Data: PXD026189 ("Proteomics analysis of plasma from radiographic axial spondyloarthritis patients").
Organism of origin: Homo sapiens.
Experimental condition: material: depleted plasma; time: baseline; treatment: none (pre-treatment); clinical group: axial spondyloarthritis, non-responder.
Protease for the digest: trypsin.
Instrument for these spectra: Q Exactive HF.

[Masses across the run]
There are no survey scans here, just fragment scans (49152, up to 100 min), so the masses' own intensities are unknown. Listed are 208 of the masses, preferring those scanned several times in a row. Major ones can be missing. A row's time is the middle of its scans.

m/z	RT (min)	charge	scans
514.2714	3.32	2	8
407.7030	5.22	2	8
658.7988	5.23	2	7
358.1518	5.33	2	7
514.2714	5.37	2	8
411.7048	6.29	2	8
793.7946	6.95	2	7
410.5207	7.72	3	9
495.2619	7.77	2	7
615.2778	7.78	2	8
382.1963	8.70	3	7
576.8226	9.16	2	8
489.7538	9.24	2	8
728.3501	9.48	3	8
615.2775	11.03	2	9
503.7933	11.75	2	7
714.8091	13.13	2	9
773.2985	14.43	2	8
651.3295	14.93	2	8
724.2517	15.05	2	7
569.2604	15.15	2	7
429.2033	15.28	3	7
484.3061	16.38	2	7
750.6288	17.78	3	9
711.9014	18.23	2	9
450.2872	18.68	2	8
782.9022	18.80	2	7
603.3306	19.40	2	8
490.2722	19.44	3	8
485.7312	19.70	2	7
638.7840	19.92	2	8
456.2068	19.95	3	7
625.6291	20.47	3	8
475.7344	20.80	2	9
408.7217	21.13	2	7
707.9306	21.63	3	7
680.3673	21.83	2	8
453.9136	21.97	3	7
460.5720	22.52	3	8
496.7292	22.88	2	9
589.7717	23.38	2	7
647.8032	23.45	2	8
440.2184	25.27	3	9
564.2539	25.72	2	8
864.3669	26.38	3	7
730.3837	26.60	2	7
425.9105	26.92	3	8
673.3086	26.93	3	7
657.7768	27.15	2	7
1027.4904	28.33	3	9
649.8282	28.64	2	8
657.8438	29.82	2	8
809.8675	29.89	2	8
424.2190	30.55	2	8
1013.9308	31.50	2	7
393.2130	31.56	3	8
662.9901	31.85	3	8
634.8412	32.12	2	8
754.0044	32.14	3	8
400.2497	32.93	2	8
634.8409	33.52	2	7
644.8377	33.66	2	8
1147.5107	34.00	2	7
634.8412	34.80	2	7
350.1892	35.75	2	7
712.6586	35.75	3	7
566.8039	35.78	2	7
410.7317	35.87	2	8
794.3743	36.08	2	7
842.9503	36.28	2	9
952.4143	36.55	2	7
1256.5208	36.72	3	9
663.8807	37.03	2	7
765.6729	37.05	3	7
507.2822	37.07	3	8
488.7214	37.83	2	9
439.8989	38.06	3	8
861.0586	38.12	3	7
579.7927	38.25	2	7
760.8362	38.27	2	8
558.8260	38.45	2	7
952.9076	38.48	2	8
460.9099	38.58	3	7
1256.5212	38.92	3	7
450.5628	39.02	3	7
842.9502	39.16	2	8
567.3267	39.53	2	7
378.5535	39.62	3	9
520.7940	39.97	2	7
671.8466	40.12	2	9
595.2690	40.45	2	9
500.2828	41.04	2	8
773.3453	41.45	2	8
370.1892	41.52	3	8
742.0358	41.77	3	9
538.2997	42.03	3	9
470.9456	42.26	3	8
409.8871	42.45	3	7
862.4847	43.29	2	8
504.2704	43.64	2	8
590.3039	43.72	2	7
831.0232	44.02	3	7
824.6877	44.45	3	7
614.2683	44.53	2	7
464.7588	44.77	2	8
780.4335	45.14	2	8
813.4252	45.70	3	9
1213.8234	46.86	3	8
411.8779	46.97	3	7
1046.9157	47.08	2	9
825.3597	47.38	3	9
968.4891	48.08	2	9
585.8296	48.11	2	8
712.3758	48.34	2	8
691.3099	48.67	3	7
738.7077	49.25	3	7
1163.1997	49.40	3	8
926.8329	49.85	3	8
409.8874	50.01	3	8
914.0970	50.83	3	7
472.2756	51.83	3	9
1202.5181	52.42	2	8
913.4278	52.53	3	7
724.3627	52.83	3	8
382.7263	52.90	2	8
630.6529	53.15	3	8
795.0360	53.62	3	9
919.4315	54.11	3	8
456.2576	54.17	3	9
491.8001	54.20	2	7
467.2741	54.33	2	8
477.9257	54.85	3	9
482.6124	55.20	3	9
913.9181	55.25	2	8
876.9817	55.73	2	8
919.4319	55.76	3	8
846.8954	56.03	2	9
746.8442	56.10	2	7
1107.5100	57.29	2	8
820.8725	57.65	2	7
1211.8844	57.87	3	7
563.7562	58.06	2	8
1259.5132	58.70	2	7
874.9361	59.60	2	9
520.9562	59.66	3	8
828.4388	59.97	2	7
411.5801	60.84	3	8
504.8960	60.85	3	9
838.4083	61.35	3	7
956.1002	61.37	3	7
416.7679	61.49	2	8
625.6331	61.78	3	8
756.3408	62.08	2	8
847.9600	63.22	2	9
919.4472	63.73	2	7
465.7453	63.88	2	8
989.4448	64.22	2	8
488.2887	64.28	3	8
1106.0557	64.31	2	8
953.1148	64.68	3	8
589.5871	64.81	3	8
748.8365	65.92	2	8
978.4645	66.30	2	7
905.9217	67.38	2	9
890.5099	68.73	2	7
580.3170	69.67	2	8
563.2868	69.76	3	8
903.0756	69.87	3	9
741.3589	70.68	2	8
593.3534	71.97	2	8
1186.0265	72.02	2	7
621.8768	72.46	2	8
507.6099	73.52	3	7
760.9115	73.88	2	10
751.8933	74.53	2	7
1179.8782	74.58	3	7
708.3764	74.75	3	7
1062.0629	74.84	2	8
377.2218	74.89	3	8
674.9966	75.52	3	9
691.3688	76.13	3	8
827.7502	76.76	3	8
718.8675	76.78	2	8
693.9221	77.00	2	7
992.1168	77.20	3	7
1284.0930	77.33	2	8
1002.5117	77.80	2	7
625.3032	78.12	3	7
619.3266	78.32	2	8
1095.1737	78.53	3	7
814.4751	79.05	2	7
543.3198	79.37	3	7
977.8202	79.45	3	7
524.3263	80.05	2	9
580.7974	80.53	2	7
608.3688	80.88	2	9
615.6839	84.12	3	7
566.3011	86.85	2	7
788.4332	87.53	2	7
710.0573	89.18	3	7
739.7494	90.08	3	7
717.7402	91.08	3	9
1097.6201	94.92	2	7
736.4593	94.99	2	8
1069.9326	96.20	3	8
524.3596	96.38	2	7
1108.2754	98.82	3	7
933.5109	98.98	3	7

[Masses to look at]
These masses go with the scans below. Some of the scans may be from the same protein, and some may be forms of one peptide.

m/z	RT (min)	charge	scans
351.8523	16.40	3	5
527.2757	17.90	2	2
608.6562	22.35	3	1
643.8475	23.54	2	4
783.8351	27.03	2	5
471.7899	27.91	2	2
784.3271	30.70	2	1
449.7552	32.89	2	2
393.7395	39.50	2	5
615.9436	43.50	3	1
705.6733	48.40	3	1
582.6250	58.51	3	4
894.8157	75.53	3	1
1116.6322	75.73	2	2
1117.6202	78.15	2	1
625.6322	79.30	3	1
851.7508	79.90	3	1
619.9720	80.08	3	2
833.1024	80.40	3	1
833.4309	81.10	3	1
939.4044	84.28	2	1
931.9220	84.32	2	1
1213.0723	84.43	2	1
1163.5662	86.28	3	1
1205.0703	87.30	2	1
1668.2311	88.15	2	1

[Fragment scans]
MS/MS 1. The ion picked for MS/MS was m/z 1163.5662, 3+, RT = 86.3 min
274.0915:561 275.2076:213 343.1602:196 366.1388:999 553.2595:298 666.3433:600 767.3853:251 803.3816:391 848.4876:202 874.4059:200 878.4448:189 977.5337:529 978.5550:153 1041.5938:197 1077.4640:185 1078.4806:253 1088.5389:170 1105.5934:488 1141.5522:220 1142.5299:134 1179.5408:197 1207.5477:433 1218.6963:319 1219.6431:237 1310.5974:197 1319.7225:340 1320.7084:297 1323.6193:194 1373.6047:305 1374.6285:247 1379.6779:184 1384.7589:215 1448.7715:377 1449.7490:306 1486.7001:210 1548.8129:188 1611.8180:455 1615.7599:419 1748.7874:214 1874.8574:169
Candidate sequences:
  QVLDNLTMEKSDLEMQ[+0.9840]YETLQEELM[+15.9949]ALKK as its M+1 isotope | 45%
  Q[+0.9840]VLDNLTMEKSDLEMQYETLQEELM[+15.9949]ALKK as its M+1 isotope | 40%
Protein: Keratin, type I cytoskeletal 9 (KRT9, P35527) (or a close relative), a common contaminant
Explained peaks for the first candidate: 666.3433 b6-NH3, 977.5337 y8, 1105.5934 y9, 1611.8180 y13, 1448.7715 y12, 1319.7225 y11, 1218.6963 y10, 553.2595 b5-NH3, 767.3853 b7-NH3, 1384.7589 y12-CH4SO, 275.2076 y2, 848.4876 y7, 874.4059 b15^2, 1041.5938 y9-CH4SO, 343.1602 LDN internal

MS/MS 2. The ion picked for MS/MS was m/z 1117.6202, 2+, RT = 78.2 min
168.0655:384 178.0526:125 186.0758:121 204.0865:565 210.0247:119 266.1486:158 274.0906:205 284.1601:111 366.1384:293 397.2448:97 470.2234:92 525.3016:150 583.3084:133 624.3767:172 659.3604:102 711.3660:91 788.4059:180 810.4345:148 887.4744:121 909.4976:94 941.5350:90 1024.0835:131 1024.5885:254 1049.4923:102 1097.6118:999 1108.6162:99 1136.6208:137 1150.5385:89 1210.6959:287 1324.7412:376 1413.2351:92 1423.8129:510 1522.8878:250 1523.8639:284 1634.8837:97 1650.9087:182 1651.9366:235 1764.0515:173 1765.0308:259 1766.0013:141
Candidate sequences:
  GQ[+0.9840]PSVLQVVNLPIVERPVC[+57.0215]K as its M+1 isotope | 85%
Protein: Prothrombin (F2, P00734)
Explained peaks: 1097.6118 y9, 1423.8129 y12, 1324.7412 y11, 1210.6959 y10, 1024.5885 y18^2 isotope, 1522.8878 y13, 788.4059 y6, 266.1486 PSV-H2O internal, 525.3016 PSVLQ internal, 810.4345 b8, 1136.6208 b11, 583.3084 b6, 1024.0835 y18^2, 887.4744 y7, 284.1601 PSV internal, 659.3604 y5, 1108.6162 p-NH3^2, 397.2448 PSVL internal, 909.4976 b9, 470.2234 b5, 711.3660 b7

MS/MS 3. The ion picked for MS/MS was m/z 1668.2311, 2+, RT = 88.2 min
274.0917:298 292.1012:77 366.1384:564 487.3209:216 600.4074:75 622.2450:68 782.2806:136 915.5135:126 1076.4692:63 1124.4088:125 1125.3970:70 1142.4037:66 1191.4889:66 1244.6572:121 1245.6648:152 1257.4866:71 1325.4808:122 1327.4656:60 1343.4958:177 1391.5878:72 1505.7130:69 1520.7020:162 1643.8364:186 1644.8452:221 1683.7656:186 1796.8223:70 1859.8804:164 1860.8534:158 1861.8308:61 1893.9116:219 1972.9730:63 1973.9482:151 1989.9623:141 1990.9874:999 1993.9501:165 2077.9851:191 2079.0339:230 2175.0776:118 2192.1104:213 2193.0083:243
Candidate sequences: unidentified

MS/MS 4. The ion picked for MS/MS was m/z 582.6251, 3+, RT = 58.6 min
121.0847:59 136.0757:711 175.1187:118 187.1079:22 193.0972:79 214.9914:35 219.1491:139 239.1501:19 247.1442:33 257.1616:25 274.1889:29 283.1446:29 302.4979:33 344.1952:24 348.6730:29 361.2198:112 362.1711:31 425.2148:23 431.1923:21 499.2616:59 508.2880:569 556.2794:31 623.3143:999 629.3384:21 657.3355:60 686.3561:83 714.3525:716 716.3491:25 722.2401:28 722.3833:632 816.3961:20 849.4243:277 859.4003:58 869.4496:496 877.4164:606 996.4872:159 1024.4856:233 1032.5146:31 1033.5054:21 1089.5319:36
Candidate sequences:
  VRGGEGTGYFVDFSVR | 99%
Protein: Histidine-rich glycoprotein (HRG, P04196)
Explained peaks: 623.3143 y5, 714.3525 b8, 136.0757 Imm-Y, 722.3833 y6, 877.4164 b9, 508.2880 y4, 869.4496 y7, 849.4243 a9, 1024.4856 b10, 996.4872 a10, 219.1491 FV-CO internal, 175.1187 y1, 361.2198 y3, 686.3561 a8, 657.3355 b7, 499.2616 b5, 859.4003 b9-H2O, 1089.5319 y9, 247.1442 FV internal, 1032.5146 y8, 362.1711 FVD internal, 556.2794 b6, 274.1889 y2, 348.6730 b8-H2O^2, 257.1616 y2-NH3, 344.1952 y3-NH3, 187.1079 SV internal, 629.3384 a7, 239.1501 b2-NH3

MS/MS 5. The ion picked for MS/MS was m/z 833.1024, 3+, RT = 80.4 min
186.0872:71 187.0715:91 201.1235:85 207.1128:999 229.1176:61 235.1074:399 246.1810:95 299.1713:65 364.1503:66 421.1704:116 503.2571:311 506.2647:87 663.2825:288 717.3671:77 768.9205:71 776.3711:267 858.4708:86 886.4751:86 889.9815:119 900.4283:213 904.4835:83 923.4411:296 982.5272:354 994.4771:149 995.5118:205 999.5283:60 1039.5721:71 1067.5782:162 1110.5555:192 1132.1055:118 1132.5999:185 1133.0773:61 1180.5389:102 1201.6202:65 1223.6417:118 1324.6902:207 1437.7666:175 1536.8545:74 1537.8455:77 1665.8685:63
Candidate sequences:
  SFEGLGQLEVLTLDHNQLQEVK | 99%
Protein: Insulin-like growth factor-binding protein complex acid labile subunit (IGFALS, P35858)
Explained peaks: 207.1128 a2, 235.1074 b2, 982.5272 y17^2, 1324.6902 y11, 995.5118 y8, 1110.5555 y9, 1437.7666 y12, 1067.5782 y19^2, 889.9815 y15^2, 1223.6417 y10, 1132.1055 y20^2, 421.1704 b4, 246.1810 y2, 187.0715 EG internal, 858.4708 y7, 1537.8455 y13 isotope, 1536.8545 y13, 186.0872 GQ internal, 768.9205 y13^2, 364.1503 b3, 299.1713 LGQ internal, 1665.8685 y14
Likely also present: EVGTPHGIILDSVDAAFIC[+57.0215]PGSSR, 3+, precursor 833.42. Ions: 229.1176 b2, 503.2571 y5, 776.3711 y7, 904.4835 b9, 923.4411 y8, 994.4771 y9, 1132.5999 b11, 1180.5389 y11

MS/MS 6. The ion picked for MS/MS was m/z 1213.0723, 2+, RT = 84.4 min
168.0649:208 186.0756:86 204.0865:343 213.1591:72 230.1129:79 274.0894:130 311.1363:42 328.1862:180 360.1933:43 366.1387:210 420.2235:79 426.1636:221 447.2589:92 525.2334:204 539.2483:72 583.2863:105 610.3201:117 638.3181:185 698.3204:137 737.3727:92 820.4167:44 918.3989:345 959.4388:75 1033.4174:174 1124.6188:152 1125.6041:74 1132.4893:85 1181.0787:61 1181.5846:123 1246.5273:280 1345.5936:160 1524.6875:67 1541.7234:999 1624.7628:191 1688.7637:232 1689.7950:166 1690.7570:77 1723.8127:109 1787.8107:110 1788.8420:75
Candidate sequences:
  LVDFYVM[+15.9949]PVVNVDGYDYSWK | 99%
Protein: Carboxypeptidase B2 (CPB2, Q96IY4)
Explained peaks: 1541.7234 y13, 918.3989 y7, 1246.5273 y10, 1688.7637 y14, 426.1636 DFY internal, 525.2334 VDFY internal, 1624.7628 y14-CH4SO, 638.3181 b5, 328.1862 b3, 1033.4174 y8, 1345.5936 y11, 698.3204 y5, 1181.5846 p-CH4SO^2 isotope, 610.3201 a5, 1787.8107 y15, 583.2863 y4, 1132.4893 y9, 420.2235 y3, 213.1591 b2, 1524.6875 y13-NH3, 1181.0787 p-CH4SO^2, 820.4167 b7-CH4SO, 311.1363 FY internal

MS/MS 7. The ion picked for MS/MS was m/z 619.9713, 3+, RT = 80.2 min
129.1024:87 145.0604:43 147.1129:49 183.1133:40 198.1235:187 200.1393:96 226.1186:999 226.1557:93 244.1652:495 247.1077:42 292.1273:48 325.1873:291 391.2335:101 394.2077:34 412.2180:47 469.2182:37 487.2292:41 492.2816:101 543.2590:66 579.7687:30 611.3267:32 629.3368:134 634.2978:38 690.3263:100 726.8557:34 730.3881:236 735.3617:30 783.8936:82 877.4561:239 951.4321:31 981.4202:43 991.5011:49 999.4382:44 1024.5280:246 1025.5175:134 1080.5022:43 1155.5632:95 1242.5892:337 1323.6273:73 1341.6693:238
Candidate sequences:
  SGFPQVSMFFTHTFPK | 99%
Protein: Histidine-rich glycoprotein (HRG, P04196)
Explained peaks: 226.1186 PQ internal, 244.1652 y2, 1242.5892 y10, 325.1873 PQV internal, 1024.5280 y8, 877.4561 y7, 1341.6693 y11, 730.3881 y6, 198.1235 PQ-CO internal, 629.3368 y5, 391.2335 y3, 492.2816 y4, 690.3263 PQVSMF internal, 1155.5632 y9, 226.1557 y2-H2O, 129.1024 y1-H2O, 783.8936 y13^2, 543.2590 PQVSM internal, 147.1129 y1, 292.1273 b3, 412.2180 PQVS internal, 145.0604 b2, 487.2292 FTHT internal, 726.8557 y12-NH3^2, 611.3267 y5-H2O, 735.3617 y12^2

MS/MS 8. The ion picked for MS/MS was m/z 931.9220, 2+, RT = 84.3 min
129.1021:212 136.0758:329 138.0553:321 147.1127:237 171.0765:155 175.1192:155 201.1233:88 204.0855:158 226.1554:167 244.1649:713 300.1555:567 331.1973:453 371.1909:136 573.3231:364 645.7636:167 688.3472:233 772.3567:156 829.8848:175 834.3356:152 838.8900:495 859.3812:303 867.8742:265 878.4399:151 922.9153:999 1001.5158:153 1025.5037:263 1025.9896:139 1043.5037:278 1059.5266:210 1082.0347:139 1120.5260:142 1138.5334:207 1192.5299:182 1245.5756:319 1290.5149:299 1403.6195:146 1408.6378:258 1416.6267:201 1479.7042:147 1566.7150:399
Candidate sequences:
  ADLFYDVEALDLESPK with a calcium ion in place of two protons (+37.947 Da); the site is not settled | 90%
Protein: Histidine-rich glycoprotein (HRG, P04196)
Explained peaks: 922.9153 p-H2O^2, 244.1649 y2, 300.1555 b3, 838.8900 y14^2, 331.1973 y3, 573.3231 y5, 136.0758 Imm-Y, 1290.5149 b11, 147.1127 y1, 688.3472 y6, 129.1021 y1-H2O, 1138.5334 y10, 1416.6267 y12, 829.8848 y14-H2O^2, 226.1554 y2-H2O, 1403.6195 b12, 1120.5260 y10-H2O

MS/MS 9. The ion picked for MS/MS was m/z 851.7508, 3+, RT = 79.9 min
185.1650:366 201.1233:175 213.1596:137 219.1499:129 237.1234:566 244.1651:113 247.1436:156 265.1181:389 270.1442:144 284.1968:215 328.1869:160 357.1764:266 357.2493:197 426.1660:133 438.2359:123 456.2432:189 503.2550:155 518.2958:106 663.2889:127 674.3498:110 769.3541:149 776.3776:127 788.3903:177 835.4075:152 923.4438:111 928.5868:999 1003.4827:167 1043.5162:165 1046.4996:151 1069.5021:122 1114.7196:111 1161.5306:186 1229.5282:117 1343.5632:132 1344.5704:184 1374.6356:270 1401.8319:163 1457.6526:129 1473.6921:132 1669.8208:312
Against scan 6, this peptide measures about 128.10 Da heavier. Recurring here: that scan's b2 and b3. Moved by the same mass: that scan's y7 to 1046.4996 (y8 here), y8 to 1161.5306 (y9 here), y10 to 1374.6356 (y11 here), y11 to 1473.6921 (y12 here), y13 to 1669.8208 (y14 here).
Candidate sequences:
  LVDFYVM[+15.9949]PVVNVDGYDYSWKK | 90%
Protein: Carboxypeptidase B2 (CPB2, Q96IY4)
Explained peaks: 185.1650 a2, 1669.8208 y14, 1374.6356 y11, 1161.5306 y9, 328.1869 b3, 835.4075 y14^2, 1046.4996 y8, 213.1596 b2, 426.1660 DFY internal, 1473.6921 y12

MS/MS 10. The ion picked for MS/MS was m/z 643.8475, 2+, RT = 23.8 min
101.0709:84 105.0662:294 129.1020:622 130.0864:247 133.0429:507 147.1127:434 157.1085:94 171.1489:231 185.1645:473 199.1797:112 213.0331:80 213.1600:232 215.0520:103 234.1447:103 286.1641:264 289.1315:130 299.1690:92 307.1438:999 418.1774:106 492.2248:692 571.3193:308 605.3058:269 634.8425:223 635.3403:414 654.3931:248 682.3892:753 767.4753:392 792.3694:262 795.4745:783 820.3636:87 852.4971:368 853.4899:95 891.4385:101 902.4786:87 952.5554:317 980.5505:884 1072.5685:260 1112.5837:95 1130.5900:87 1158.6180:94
Candidate sequences:
  RPSEIVIGQC[+57.0215]K | 99%
Protein: Histidine-rich glycoprotein (HRG, P04196)
Explained peaks: 307.1438 y2, 980.5505 b9, 795.4745 b7, 682.3892 b6, 492.2248 y4, 129.1020 y1-H2O, 133.0429 Imm-C(cam), 185.1645 IV-CO internal, 147.1127 y1, 635.3403 p-NH3^2, 767.4753 a7, 852.4971 b8, 952.5554 a9, 605.3058 y5, 654.3931 a6, 130.0864 y1-NH3, 213.1600 IV internal, 634.8425 p-H2O^2, 289.1315 y2-H2O, 418.1774 y3-NH3, 1112.5837 y10-H2O, 1130.5900 y10, 101.0709 Imm-Q

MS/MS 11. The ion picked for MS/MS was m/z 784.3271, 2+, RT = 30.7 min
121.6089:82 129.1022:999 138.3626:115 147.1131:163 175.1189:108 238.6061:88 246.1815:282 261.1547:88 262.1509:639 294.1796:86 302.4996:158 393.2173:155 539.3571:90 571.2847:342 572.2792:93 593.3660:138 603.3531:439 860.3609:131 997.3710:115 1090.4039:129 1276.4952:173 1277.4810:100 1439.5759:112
Candidate sequences:
  KYWN[+0.9840]DC[+57.0215]EPPDSR | 95%
Protein: Histidine-rich glycoprotein (HRG, P04196)
Explained peaks: 262.1509 y2, 571.2847 y5, 1276.4952 y10, 860.3609 y7, 1090.4039 y9, 997.3710 b7, 1439.5759 y11, 175.1189 y1

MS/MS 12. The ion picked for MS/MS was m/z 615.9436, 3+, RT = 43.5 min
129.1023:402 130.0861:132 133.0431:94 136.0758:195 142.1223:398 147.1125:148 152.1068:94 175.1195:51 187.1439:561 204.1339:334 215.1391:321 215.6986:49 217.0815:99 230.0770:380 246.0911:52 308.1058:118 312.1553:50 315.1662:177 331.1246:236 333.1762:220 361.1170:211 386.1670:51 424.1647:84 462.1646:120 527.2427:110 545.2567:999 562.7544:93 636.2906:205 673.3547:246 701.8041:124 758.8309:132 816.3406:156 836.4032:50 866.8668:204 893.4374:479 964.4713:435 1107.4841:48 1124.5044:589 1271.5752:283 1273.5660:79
Candidate sequences:
  ITDNMFC[+57.0215]AGYKPDEGK | 99%
Protein: Prothrombin (F2, P00734)
Explained peaks: 545.2567 y5, 1124.5044 y10, 187.1439 a2, 893.4374 y8, 964.4713 y9, 129.1023 y1-H2O, 230.0770 DN internal, 204.1339 y2, 215.1391 b2, 1271.5752 y11, 673.3547 y6, 331.1246 TDN internal, 333.1762 y3, 361.1170 DNM internal, 636.2906 y11^2, 866.8668 y15^2, 136.0758 Imm-Y, 315.1662 y3-H2O, 816.3406 y14^2, 147.1125 y1, 130.0861 y1-NH3, 758.8309 y13^2, 701.8041 y12^2, 462.1646 TDNM internal, 308.1058 FC[+57.0215] internal, 527.2427 y5-H2O, 217.0815 TD internal, 133.0431 Imm-C(cam), 562.7544 y10^2, 246.0911 NM internal, 312.1553 b3-H2O, 836.4032 y7, 1107.4841 y10-NH3

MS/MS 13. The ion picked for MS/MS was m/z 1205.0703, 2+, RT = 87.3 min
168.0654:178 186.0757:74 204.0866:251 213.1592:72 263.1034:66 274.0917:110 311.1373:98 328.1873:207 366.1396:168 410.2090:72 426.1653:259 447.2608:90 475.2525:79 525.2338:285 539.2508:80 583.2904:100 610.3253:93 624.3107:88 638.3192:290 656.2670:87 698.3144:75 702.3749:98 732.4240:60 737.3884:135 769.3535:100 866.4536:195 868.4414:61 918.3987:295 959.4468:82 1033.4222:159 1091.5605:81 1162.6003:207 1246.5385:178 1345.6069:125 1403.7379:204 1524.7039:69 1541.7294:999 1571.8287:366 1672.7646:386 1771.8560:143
Against scan 6, the neutral mass is about 16.00 Da lighter. Shared peaks include that scan's b5, y4, y5, y7, y8, y10, y11 and y13. Moved by the same mass: scan 6's y14 to 1672.7646.
Candidate sequences:
  LVDFYVMPVVNVDGYDYSWK | 90%
Protein: Carboxypeptidase B2 (CPB2, Q96IY4)
Explained peaks: 1541.7294 y13, 1672.7646 y14, 918.3987 y7, 638.3192 b5, 525.2338 VDFY internal, 426.1653 DFY internal, 328.1873 b3, 1246.5385 y10, 1033.4222 y8, 737.3884 b6, 1345.6069 y11, 583.2904 y4, 311.1373 FY internal, 610.3253 a5, 447.2608 a4, 959.4468 y16-NH3^2, 475.2525 b4, 698.3144 y5, 213.1592 b2, 410.2090 FYV internal, 1524.7039 y13-NH3, 263.1034 DF internal

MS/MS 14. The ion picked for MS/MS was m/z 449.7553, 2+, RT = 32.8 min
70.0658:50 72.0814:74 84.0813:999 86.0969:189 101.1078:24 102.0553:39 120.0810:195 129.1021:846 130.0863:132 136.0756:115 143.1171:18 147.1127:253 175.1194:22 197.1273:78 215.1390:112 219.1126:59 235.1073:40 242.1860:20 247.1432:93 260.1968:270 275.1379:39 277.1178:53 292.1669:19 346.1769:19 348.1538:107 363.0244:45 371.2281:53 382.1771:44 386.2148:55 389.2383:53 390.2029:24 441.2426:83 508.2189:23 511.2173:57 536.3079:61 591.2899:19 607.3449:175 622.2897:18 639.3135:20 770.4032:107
Candidate sequences:
  KYAFELK | 99%
Protein: Complement component C9 (C9, P02748) (or a close relative)
Explained peaks: 84.0813 Imm-K-NH3, 129.1021 y1-H2O, 260.1968 y2, 147.1127 y1, 120.0810 Imm-F, 86.0969 Imm-L/I, 607.3449 y5, 130.0863 y1-NH3, 136.0756 Imm-Y, 348.1538 AFE internal, 770.4032 y6, 441.2426 p-NH3^2, 536.3079 y4, 511.2173 YAFE internal, 389.2383 y3, 371.2281 y3-H2O, 382.1771 YAF internal, 275.1379 b2-NH3, 102.0553 Imm-E, 101.1078 a1, 390.2029 FEL internal, 242.1860 y2-H2O, 639.3135 b5, 292.1669 b2, 346.1769 b3-NH3, 622.2897 b5-NH3

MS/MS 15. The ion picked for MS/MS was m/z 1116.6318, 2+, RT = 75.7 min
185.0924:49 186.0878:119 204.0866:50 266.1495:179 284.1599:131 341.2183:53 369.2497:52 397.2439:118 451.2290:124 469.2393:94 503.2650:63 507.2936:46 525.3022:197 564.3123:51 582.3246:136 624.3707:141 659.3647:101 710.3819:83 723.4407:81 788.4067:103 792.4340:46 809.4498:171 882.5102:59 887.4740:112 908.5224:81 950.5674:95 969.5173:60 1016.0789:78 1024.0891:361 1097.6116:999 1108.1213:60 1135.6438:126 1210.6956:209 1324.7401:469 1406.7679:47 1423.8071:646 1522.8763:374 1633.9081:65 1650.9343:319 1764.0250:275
Candidate sequences:
  GQPSVLQVVNLPIVERPVC[+57.0215]K | 99%
Protein: Prothrombin (F2, P00734)
Explained peaks: 1097.6116 y9, 1423.8071 y12, 1324.7401 y11, 1522.8763 y13, 1024.0891 y18^2, 1650.9343 y14, 1764.0250 y15, 1210.6956 y10, 525.3022 PSVLQ internal, 266.1495 PSV-H2O internal, 809.4498 b8, 624.3707 PSVLQV internal, 582.3246 b6, 284.1599 PSV internal, 1135.6438 b11, 451.2290 b5-H2O, 186.0878 b2, 397.2439 PSVL internal, 887.4740 y7, 788.4067 y6, 659.3647 y5, 469.2393 b5, 710.3819 b7, 908.5224 b9, 1633.9081 y14-NH3, 503.2650 y4, 1108.1213 p-NH3^2, 882.5102 y15^2, 341.2183 VLQ internal, 564.3123 b6-H2O, 185.0924 PS internal, 1406.7679 y12-NH3

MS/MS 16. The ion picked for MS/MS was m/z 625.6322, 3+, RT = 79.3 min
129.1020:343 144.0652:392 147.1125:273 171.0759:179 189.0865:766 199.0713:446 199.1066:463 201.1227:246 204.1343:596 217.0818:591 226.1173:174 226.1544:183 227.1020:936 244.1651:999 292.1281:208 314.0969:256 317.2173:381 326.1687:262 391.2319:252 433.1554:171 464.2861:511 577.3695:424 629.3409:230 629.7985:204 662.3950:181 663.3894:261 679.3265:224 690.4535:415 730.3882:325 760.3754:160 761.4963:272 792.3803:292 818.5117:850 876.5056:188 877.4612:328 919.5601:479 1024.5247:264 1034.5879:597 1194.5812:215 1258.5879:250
Against scan 7, the neutral mass is about 16.98 Da heavier. Recurring here: scan 7's b3, y1, y2, y3, y5, y6, y7 and y8. Moved by the same mass, divided by the ion's charge: scan 7's y13^2 to 792.3803.
Candidate sequences:
  SGFPQ[+0.9840]VSM[+15.9949]FFTHTFPK | 95%
Protein: Histidine-rich glycoprotein (HRG, P04196)
Explained peaks: 244.1651 y2, 129.1020 y1-H2O, 877.4612 y7, 730.3882 y6, 792.3803 y13^2, 147.1125 y1, 1024.5247 y8, 326.1687 PQ[+0.9840]V internal, 391.2319 y3, 1258.5879 y10, 629.3409 y5, 679.3265 y11^2, 292.1281 b3, 629.7985 y10^2, 226.1544 y2-H2O

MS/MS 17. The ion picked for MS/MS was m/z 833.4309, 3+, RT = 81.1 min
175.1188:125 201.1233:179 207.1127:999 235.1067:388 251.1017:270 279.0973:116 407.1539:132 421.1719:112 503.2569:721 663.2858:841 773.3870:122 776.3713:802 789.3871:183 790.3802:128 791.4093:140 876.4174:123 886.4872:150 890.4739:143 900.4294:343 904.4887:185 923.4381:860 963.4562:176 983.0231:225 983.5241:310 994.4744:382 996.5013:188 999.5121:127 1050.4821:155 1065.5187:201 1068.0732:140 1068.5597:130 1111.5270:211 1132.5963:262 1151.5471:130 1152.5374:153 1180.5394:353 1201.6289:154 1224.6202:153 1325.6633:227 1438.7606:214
Candidate sequences:
  SFEGLGQLEVLTLDHNQ[+0.9840]LQEVK | 35%
  SFEGLGQLEVLTLDHNQLQ[+0.9840]EVK | 30%
  SFEGLGQLEVLTLDHN[+0.9840]QLQEVK | 25%
The doubt is over which residue is modified.
Protein: Insulin-like growth factor-binding protein complex acid labile subunit (IGFALS, P35858)
Explained peaks for the first candidate: 207.1127 a2, 235.1067 b2, 983.5241 y17^2 isotope, 1132.5963 y20^2, 1325.6633 y11, 983.0231 y17^2, 1438.7606 y12, 1111.5270 y9, 996.5013 y8, 1224.6202 y10, 890.4739 y15^2, 1068.0732 y19^2, 421.1719 b4

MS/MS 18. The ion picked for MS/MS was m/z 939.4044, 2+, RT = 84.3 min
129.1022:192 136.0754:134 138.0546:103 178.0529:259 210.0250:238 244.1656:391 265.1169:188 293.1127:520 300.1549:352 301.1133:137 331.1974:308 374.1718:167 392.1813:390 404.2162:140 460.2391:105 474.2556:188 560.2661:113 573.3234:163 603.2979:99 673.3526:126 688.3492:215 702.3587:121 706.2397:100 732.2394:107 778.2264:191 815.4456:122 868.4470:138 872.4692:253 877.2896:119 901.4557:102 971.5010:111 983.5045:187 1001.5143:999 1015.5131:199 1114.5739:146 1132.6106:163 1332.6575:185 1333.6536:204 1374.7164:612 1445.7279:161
Relative to scan 8, this peptide measures about 14.96 Da heavier. Shared peaks include that scan's y2, y3, y5 and y6.
Candidate sequences:
  ADLFYDVEALDLESPK plus an iron(III) ion in place of three protons (+52.911 Da), site not determined | 90%
Protein: Histidine-rich glycoprotein (HRG, P04196)
Explained peaks: 1001.5143 y9, 244.1656 y2, 300.1549 VEA internal, 331.1974 y3, 872.4692 y8, 688.3492 y6, 129.1022 y1-H2O, 778.2264 b6, 983.5045 y9-H2O, 573.3234 y5, 136.0754 Imm-Y, 877.2896 b7, 460.2391 y4

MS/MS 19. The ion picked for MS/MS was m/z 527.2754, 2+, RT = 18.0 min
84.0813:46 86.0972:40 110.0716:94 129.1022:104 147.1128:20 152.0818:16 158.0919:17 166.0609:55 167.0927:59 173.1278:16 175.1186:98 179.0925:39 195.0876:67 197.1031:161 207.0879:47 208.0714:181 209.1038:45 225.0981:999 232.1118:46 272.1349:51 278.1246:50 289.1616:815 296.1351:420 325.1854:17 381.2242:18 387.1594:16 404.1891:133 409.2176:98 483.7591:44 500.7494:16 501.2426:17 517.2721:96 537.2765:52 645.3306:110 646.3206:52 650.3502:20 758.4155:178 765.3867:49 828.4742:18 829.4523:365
Candidate sequences:
  HSAQIVENR | 65%
  HSQAIVENR | 10%
These differ by one swap of neighbours.
Explained peaks for the first candidate: 225.0981 b2, 289.1616 y2, 296.1351 b3, 829.4523 y7, 758.4155 y6, 197.1031 a2, 175.1186 y1, 517.2721 y4, 110.0716 Imm-H, 537.2765 b5, 272.1349 y2-NH3, 278.1246 b3-H2O, 765.3867 b7, 207.0879 b2-H2O, 86.0972 Imm-L/I, 158.0919 y1-NH3

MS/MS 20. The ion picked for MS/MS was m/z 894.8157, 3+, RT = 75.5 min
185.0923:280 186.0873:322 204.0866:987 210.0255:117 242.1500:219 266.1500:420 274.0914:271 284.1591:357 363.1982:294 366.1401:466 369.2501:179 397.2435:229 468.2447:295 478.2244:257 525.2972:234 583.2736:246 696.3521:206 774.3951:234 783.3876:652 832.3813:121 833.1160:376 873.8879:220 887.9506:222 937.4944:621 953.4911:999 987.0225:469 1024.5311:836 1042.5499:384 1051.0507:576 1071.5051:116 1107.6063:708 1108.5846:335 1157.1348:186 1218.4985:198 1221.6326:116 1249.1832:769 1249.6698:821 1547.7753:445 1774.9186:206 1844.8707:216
Candidate sequences:
  GQPSVLQVVNLPIVERPVC[+47.9847]KDSTR | 35%
Protein: Prothrombin (F2, P00734), if the peptide is right
Explained peaks: 1249.1832 y22^2, 1107.6063 y19^2, 937.4944 y16^2, 1051.0507 y18^2, 987.0225 y17^2, 1547.7753 y13, 266.1500 PSV-H2O internal, 1042.5499 y18-NH3^2, 833.1160 y22^3, 284.1591 PSV internal, 186.0873 b2, 363.1982 y3, 478.2244 y4, 774.3951 y13^2, 397.2435 PSVL internal, 887.9506 y15^2, 1774.9186 y15, 1157.1348 y20^2

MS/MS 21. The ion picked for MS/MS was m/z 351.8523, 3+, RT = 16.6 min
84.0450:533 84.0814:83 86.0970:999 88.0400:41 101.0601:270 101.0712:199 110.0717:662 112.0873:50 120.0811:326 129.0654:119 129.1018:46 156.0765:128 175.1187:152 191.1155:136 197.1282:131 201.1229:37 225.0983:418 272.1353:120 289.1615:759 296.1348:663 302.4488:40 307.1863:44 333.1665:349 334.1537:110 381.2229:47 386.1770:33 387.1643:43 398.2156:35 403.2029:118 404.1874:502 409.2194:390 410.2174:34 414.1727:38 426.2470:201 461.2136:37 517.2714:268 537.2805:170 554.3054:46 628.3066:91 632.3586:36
Candidate sequences:
  HSQAIVENR | 90%
Protein: Putative aspartate aminotransferase, cytoplasmic 2 (GOT1L1, Q8NHS2)
Explained peaks: 86.0970 Imm-L/I, 289.1615 y2, 110.0717 Imm-H, 84.0450 Imm-E-H2O, 225.0983 b2, 517.2714 y4, 101.0712 Imm-Q, 537.2805 b5, 175.1187 y1, 272.1353 y2-NH3, 112.0873 Imm-R-NH3

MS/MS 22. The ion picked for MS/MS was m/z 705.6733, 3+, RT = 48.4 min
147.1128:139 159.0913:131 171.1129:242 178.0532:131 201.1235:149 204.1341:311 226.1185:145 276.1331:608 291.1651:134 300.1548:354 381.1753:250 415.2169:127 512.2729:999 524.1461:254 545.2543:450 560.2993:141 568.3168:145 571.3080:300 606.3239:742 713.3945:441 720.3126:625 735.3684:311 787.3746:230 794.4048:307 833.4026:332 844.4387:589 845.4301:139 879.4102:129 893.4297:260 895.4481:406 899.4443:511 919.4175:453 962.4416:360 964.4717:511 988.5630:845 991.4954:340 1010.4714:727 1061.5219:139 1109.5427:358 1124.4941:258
Relative to scan 12, this peptide measures about 269.19 Da heavier. Recurring here: scan 12's y1, y2, y5, y8, y9 and y10.
Candidate sequences:
  IRITDNMFC[+57.0215]AGYKPDEGK | 90%
Protein: Prothrombin (F2, P00734)
Explained peaks: 844.4387 b7, 964.4717 y9, 545.2543 y5, 713.3945 b6, 991.4954 b8, 204.1341 y2, 893.4297 y8, 1124.4941 y10, 147.1128 y1

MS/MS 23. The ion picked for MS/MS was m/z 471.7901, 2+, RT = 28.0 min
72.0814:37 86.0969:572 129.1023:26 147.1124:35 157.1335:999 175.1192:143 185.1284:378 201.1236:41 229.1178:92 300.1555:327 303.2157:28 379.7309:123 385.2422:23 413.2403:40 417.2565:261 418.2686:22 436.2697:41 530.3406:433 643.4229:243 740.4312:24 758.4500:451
Candidate sequences:
  ALDLINKR | 99%
Protein: Histidine-rich glycoprotein (HRG, P04196)
Explained peaks: 157.1335 a2, 86.0969 Imm-L/I, 758.4500 y6, 530.3406 y4, 185.1284 b2, 300.1555 b3, 417.2565 y3, 643.4229 y5, 175.1192 y1, 379.7309 y6^2, 229.1178 LD internal, 436.2697 y7^2, 201.1236 LD-CO internal, 413.2403 b4, 303.2157 y2, 740.4312 y6-H2O, 385.2422 a4

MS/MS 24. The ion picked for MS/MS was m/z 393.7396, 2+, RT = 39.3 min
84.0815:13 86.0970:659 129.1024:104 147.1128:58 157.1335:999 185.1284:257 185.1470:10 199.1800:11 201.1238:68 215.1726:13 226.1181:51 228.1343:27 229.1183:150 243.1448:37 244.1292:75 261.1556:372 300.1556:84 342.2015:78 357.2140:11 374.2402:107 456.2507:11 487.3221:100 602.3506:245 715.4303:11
Relative to scan 23, the neutral mass is about 156.10 Da lighter. The peaks in common include that scan's b2 and b3. Shifted by that mass: that scan's y2 to 147.1128 (y1 here), y3 to 261.1556 (y2 here), y4 to 374.2402 (y3 here), y5 to 487.3221 (y4 here), y6 to 602.3506 (y5 here).
Candidate sequences:
  ALDLINK | 99%
Protein: Histidine-rich glycoprotein (HRG, P04196)
Explained peaks: 157.1335 a2, 86.0970 Imm-L/I, 261.1556 y2, 185.1284 b2, 602.3506 y5, 229.1183 LD internal, 374.2402 y3, 129.1024 y1-H2O, 487.3221 y4, 300.1556 b3, 342.2015 LDL internal, 244.1292 y2-NH3, 201.1238 LD-CO internal, 147.1128 y1, 243.1448 y2-H2O, 228.1343 IN internal, 84.0815 Imm-K-NH3, 715.4303 y6, 357.2140 y3-NH3

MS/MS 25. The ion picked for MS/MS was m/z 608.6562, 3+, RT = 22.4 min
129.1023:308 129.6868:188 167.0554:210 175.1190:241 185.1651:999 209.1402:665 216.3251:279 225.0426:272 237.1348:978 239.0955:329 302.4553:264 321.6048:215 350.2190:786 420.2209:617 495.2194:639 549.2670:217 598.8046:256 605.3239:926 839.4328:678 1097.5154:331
Candidate sequences: unassigned

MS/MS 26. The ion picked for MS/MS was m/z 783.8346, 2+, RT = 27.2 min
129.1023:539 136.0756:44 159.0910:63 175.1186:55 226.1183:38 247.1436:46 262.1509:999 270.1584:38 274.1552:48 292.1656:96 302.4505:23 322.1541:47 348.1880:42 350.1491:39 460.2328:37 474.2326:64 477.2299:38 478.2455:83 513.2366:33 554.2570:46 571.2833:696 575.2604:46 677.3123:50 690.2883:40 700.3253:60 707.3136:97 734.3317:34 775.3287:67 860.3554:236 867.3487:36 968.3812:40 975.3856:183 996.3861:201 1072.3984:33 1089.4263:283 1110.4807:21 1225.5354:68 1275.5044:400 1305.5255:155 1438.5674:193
Relative to scan 11, this peptide measures about 0.98 Da lighter. The peaks in common include scan 11's y1, y2, y5 and y7. Moved by the same mass: that scan's b7 to 996.3861, y9 to 1089.4263, y10 to 1275.5044, y11 to 1438.5674.
Candidate sequences:
  KYWNDC[+57.0215]EPPDSR | 99%
Protein: Histidine-rich glycoprotein (HRG, P04196)
Explained peaks: 262.1509 y2, 571.2833 y5, 1275.5044 y10, 1089.4263 y9, 860.3554 y7, 996.3861 b7, 1438.5674 y11, 975.3856 y8, 1305.5255 b10, 707.3136 b5, 292.1656 b2, 478.2455 b3, 775.3287 p-NH3^2, 474.2326 y4, 159.0910 Imm-W, 700.3253 y6, 175.1186 y1, 274.1552 b2-H2O, 322.1541 YW-CO internal, 575.2604 b4-NH3, 554.2570 y5-NH3, 136.0756 Imm-Y, 690.2883 b5-NH3, 350.1491 YW internal, 460.2328 b3-H2O, 867.3487 b6, 1072.3984 y9-NH3

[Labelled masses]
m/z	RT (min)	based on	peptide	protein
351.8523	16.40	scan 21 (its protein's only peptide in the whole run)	HSQAIVENR	GOT1L1 (rests on one peptide)
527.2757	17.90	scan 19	HSAQIVENR (uncertain)	-
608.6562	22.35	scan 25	no label	-
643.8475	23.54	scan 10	RPSEIVIGQC[+57.0215]K	HRG
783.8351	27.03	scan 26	KYWNDC[+57.0215]EPPDSR	HRG
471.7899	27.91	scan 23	ALDLINKR	HRG
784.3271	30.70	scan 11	KYWN[+0.9840]DC[+57.0215]EPPDSR	HRG
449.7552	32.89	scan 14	KYAFELK	C9 (or a close relative)
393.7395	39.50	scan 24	ALDLINK	HRG
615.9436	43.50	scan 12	ITDNMFC[+57.0215]AGYKPDEGK	F2
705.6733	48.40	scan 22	IRITDNMFC[+57.0215]AGYKPDEGK	F2
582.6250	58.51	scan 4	VRGGEGTGYFVDFSVR	HRG
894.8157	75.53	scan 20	GQPSVLQVVNLPIVERPVC[+47.9847]KDSTR (only a guess)	F2, if the peptide is right
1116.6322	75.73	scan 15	GQPSVLQVVNLPIVERPVC[+57.0215]K	F2
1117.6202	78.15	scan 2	GQ[+0.9840]PSVLQVVNLPIVERPVC[+57.0215]K as its M+1 isotope	F2
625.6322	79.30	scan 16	SGFPQ[+0.9840]VSM[+15.9949]FFTHTFPK	HRG
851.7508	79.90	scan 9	LVDFYVM[+15.9949]PVVNVDGYDYSWKK	CPB2
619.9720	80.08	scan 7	SGFPQVSMFFTHTFPK	HRG
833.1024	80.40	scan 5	SFEGLGQLEVLTLDHNQLQEVK	IGFALS
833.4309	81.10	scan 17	SFEGLGQLEVLTLDHNQ[+0.9840]LQEVK (site uncertain)	IGFALS
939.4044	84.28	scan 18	ADLFYDVEALDLESPK and an iron(III) ion in place of three protons (+52.911 Da), position not fixed by the fragments	HRG
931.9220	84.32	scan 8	ADLFYDVEALDLESPK and a calcium ion in place of two protons (+37.947 Da), position not fixed by the fragments	HRG
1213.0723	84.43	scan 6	LVDFYVM[+15.9949]PVVNVDGYDYSWK	CPB2
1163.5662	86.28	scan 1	QVLDNLTMEKSDLEMQ[+0.9840]YETLQEELM[+15.9949]ALKK as its M+1 isotope (uncertain)	KRT9 (or a close relative), a contaminant
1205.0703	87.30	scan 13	LVDFYVMPVVNVDGYDYSWK	CPB2
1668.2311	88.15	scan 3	no label	-

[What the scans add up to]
- Scans 2, 12, 15 and 22: 3 peptides of Prothrombin (F2, P00734). These scans cover residues 518-537 and 542-559 of its 622 residues. Scan 20 may belong here too.
- Scans 4, 7, 8, 10, 11, 16, 18, 23, 24 and 26: 7 peptides of Histidine-rich glycoprotein (HRG, P04196). These scans cover residues 34-41, 84-106, 186-201, 220-235 and 510-525 of its 525 residues.
- Scans 6, 9 and 13: 2 peptides of Carboxypeptidase B2 (CPB2, Q96IY4). These scans cover residues 214-234 of its 423 residues.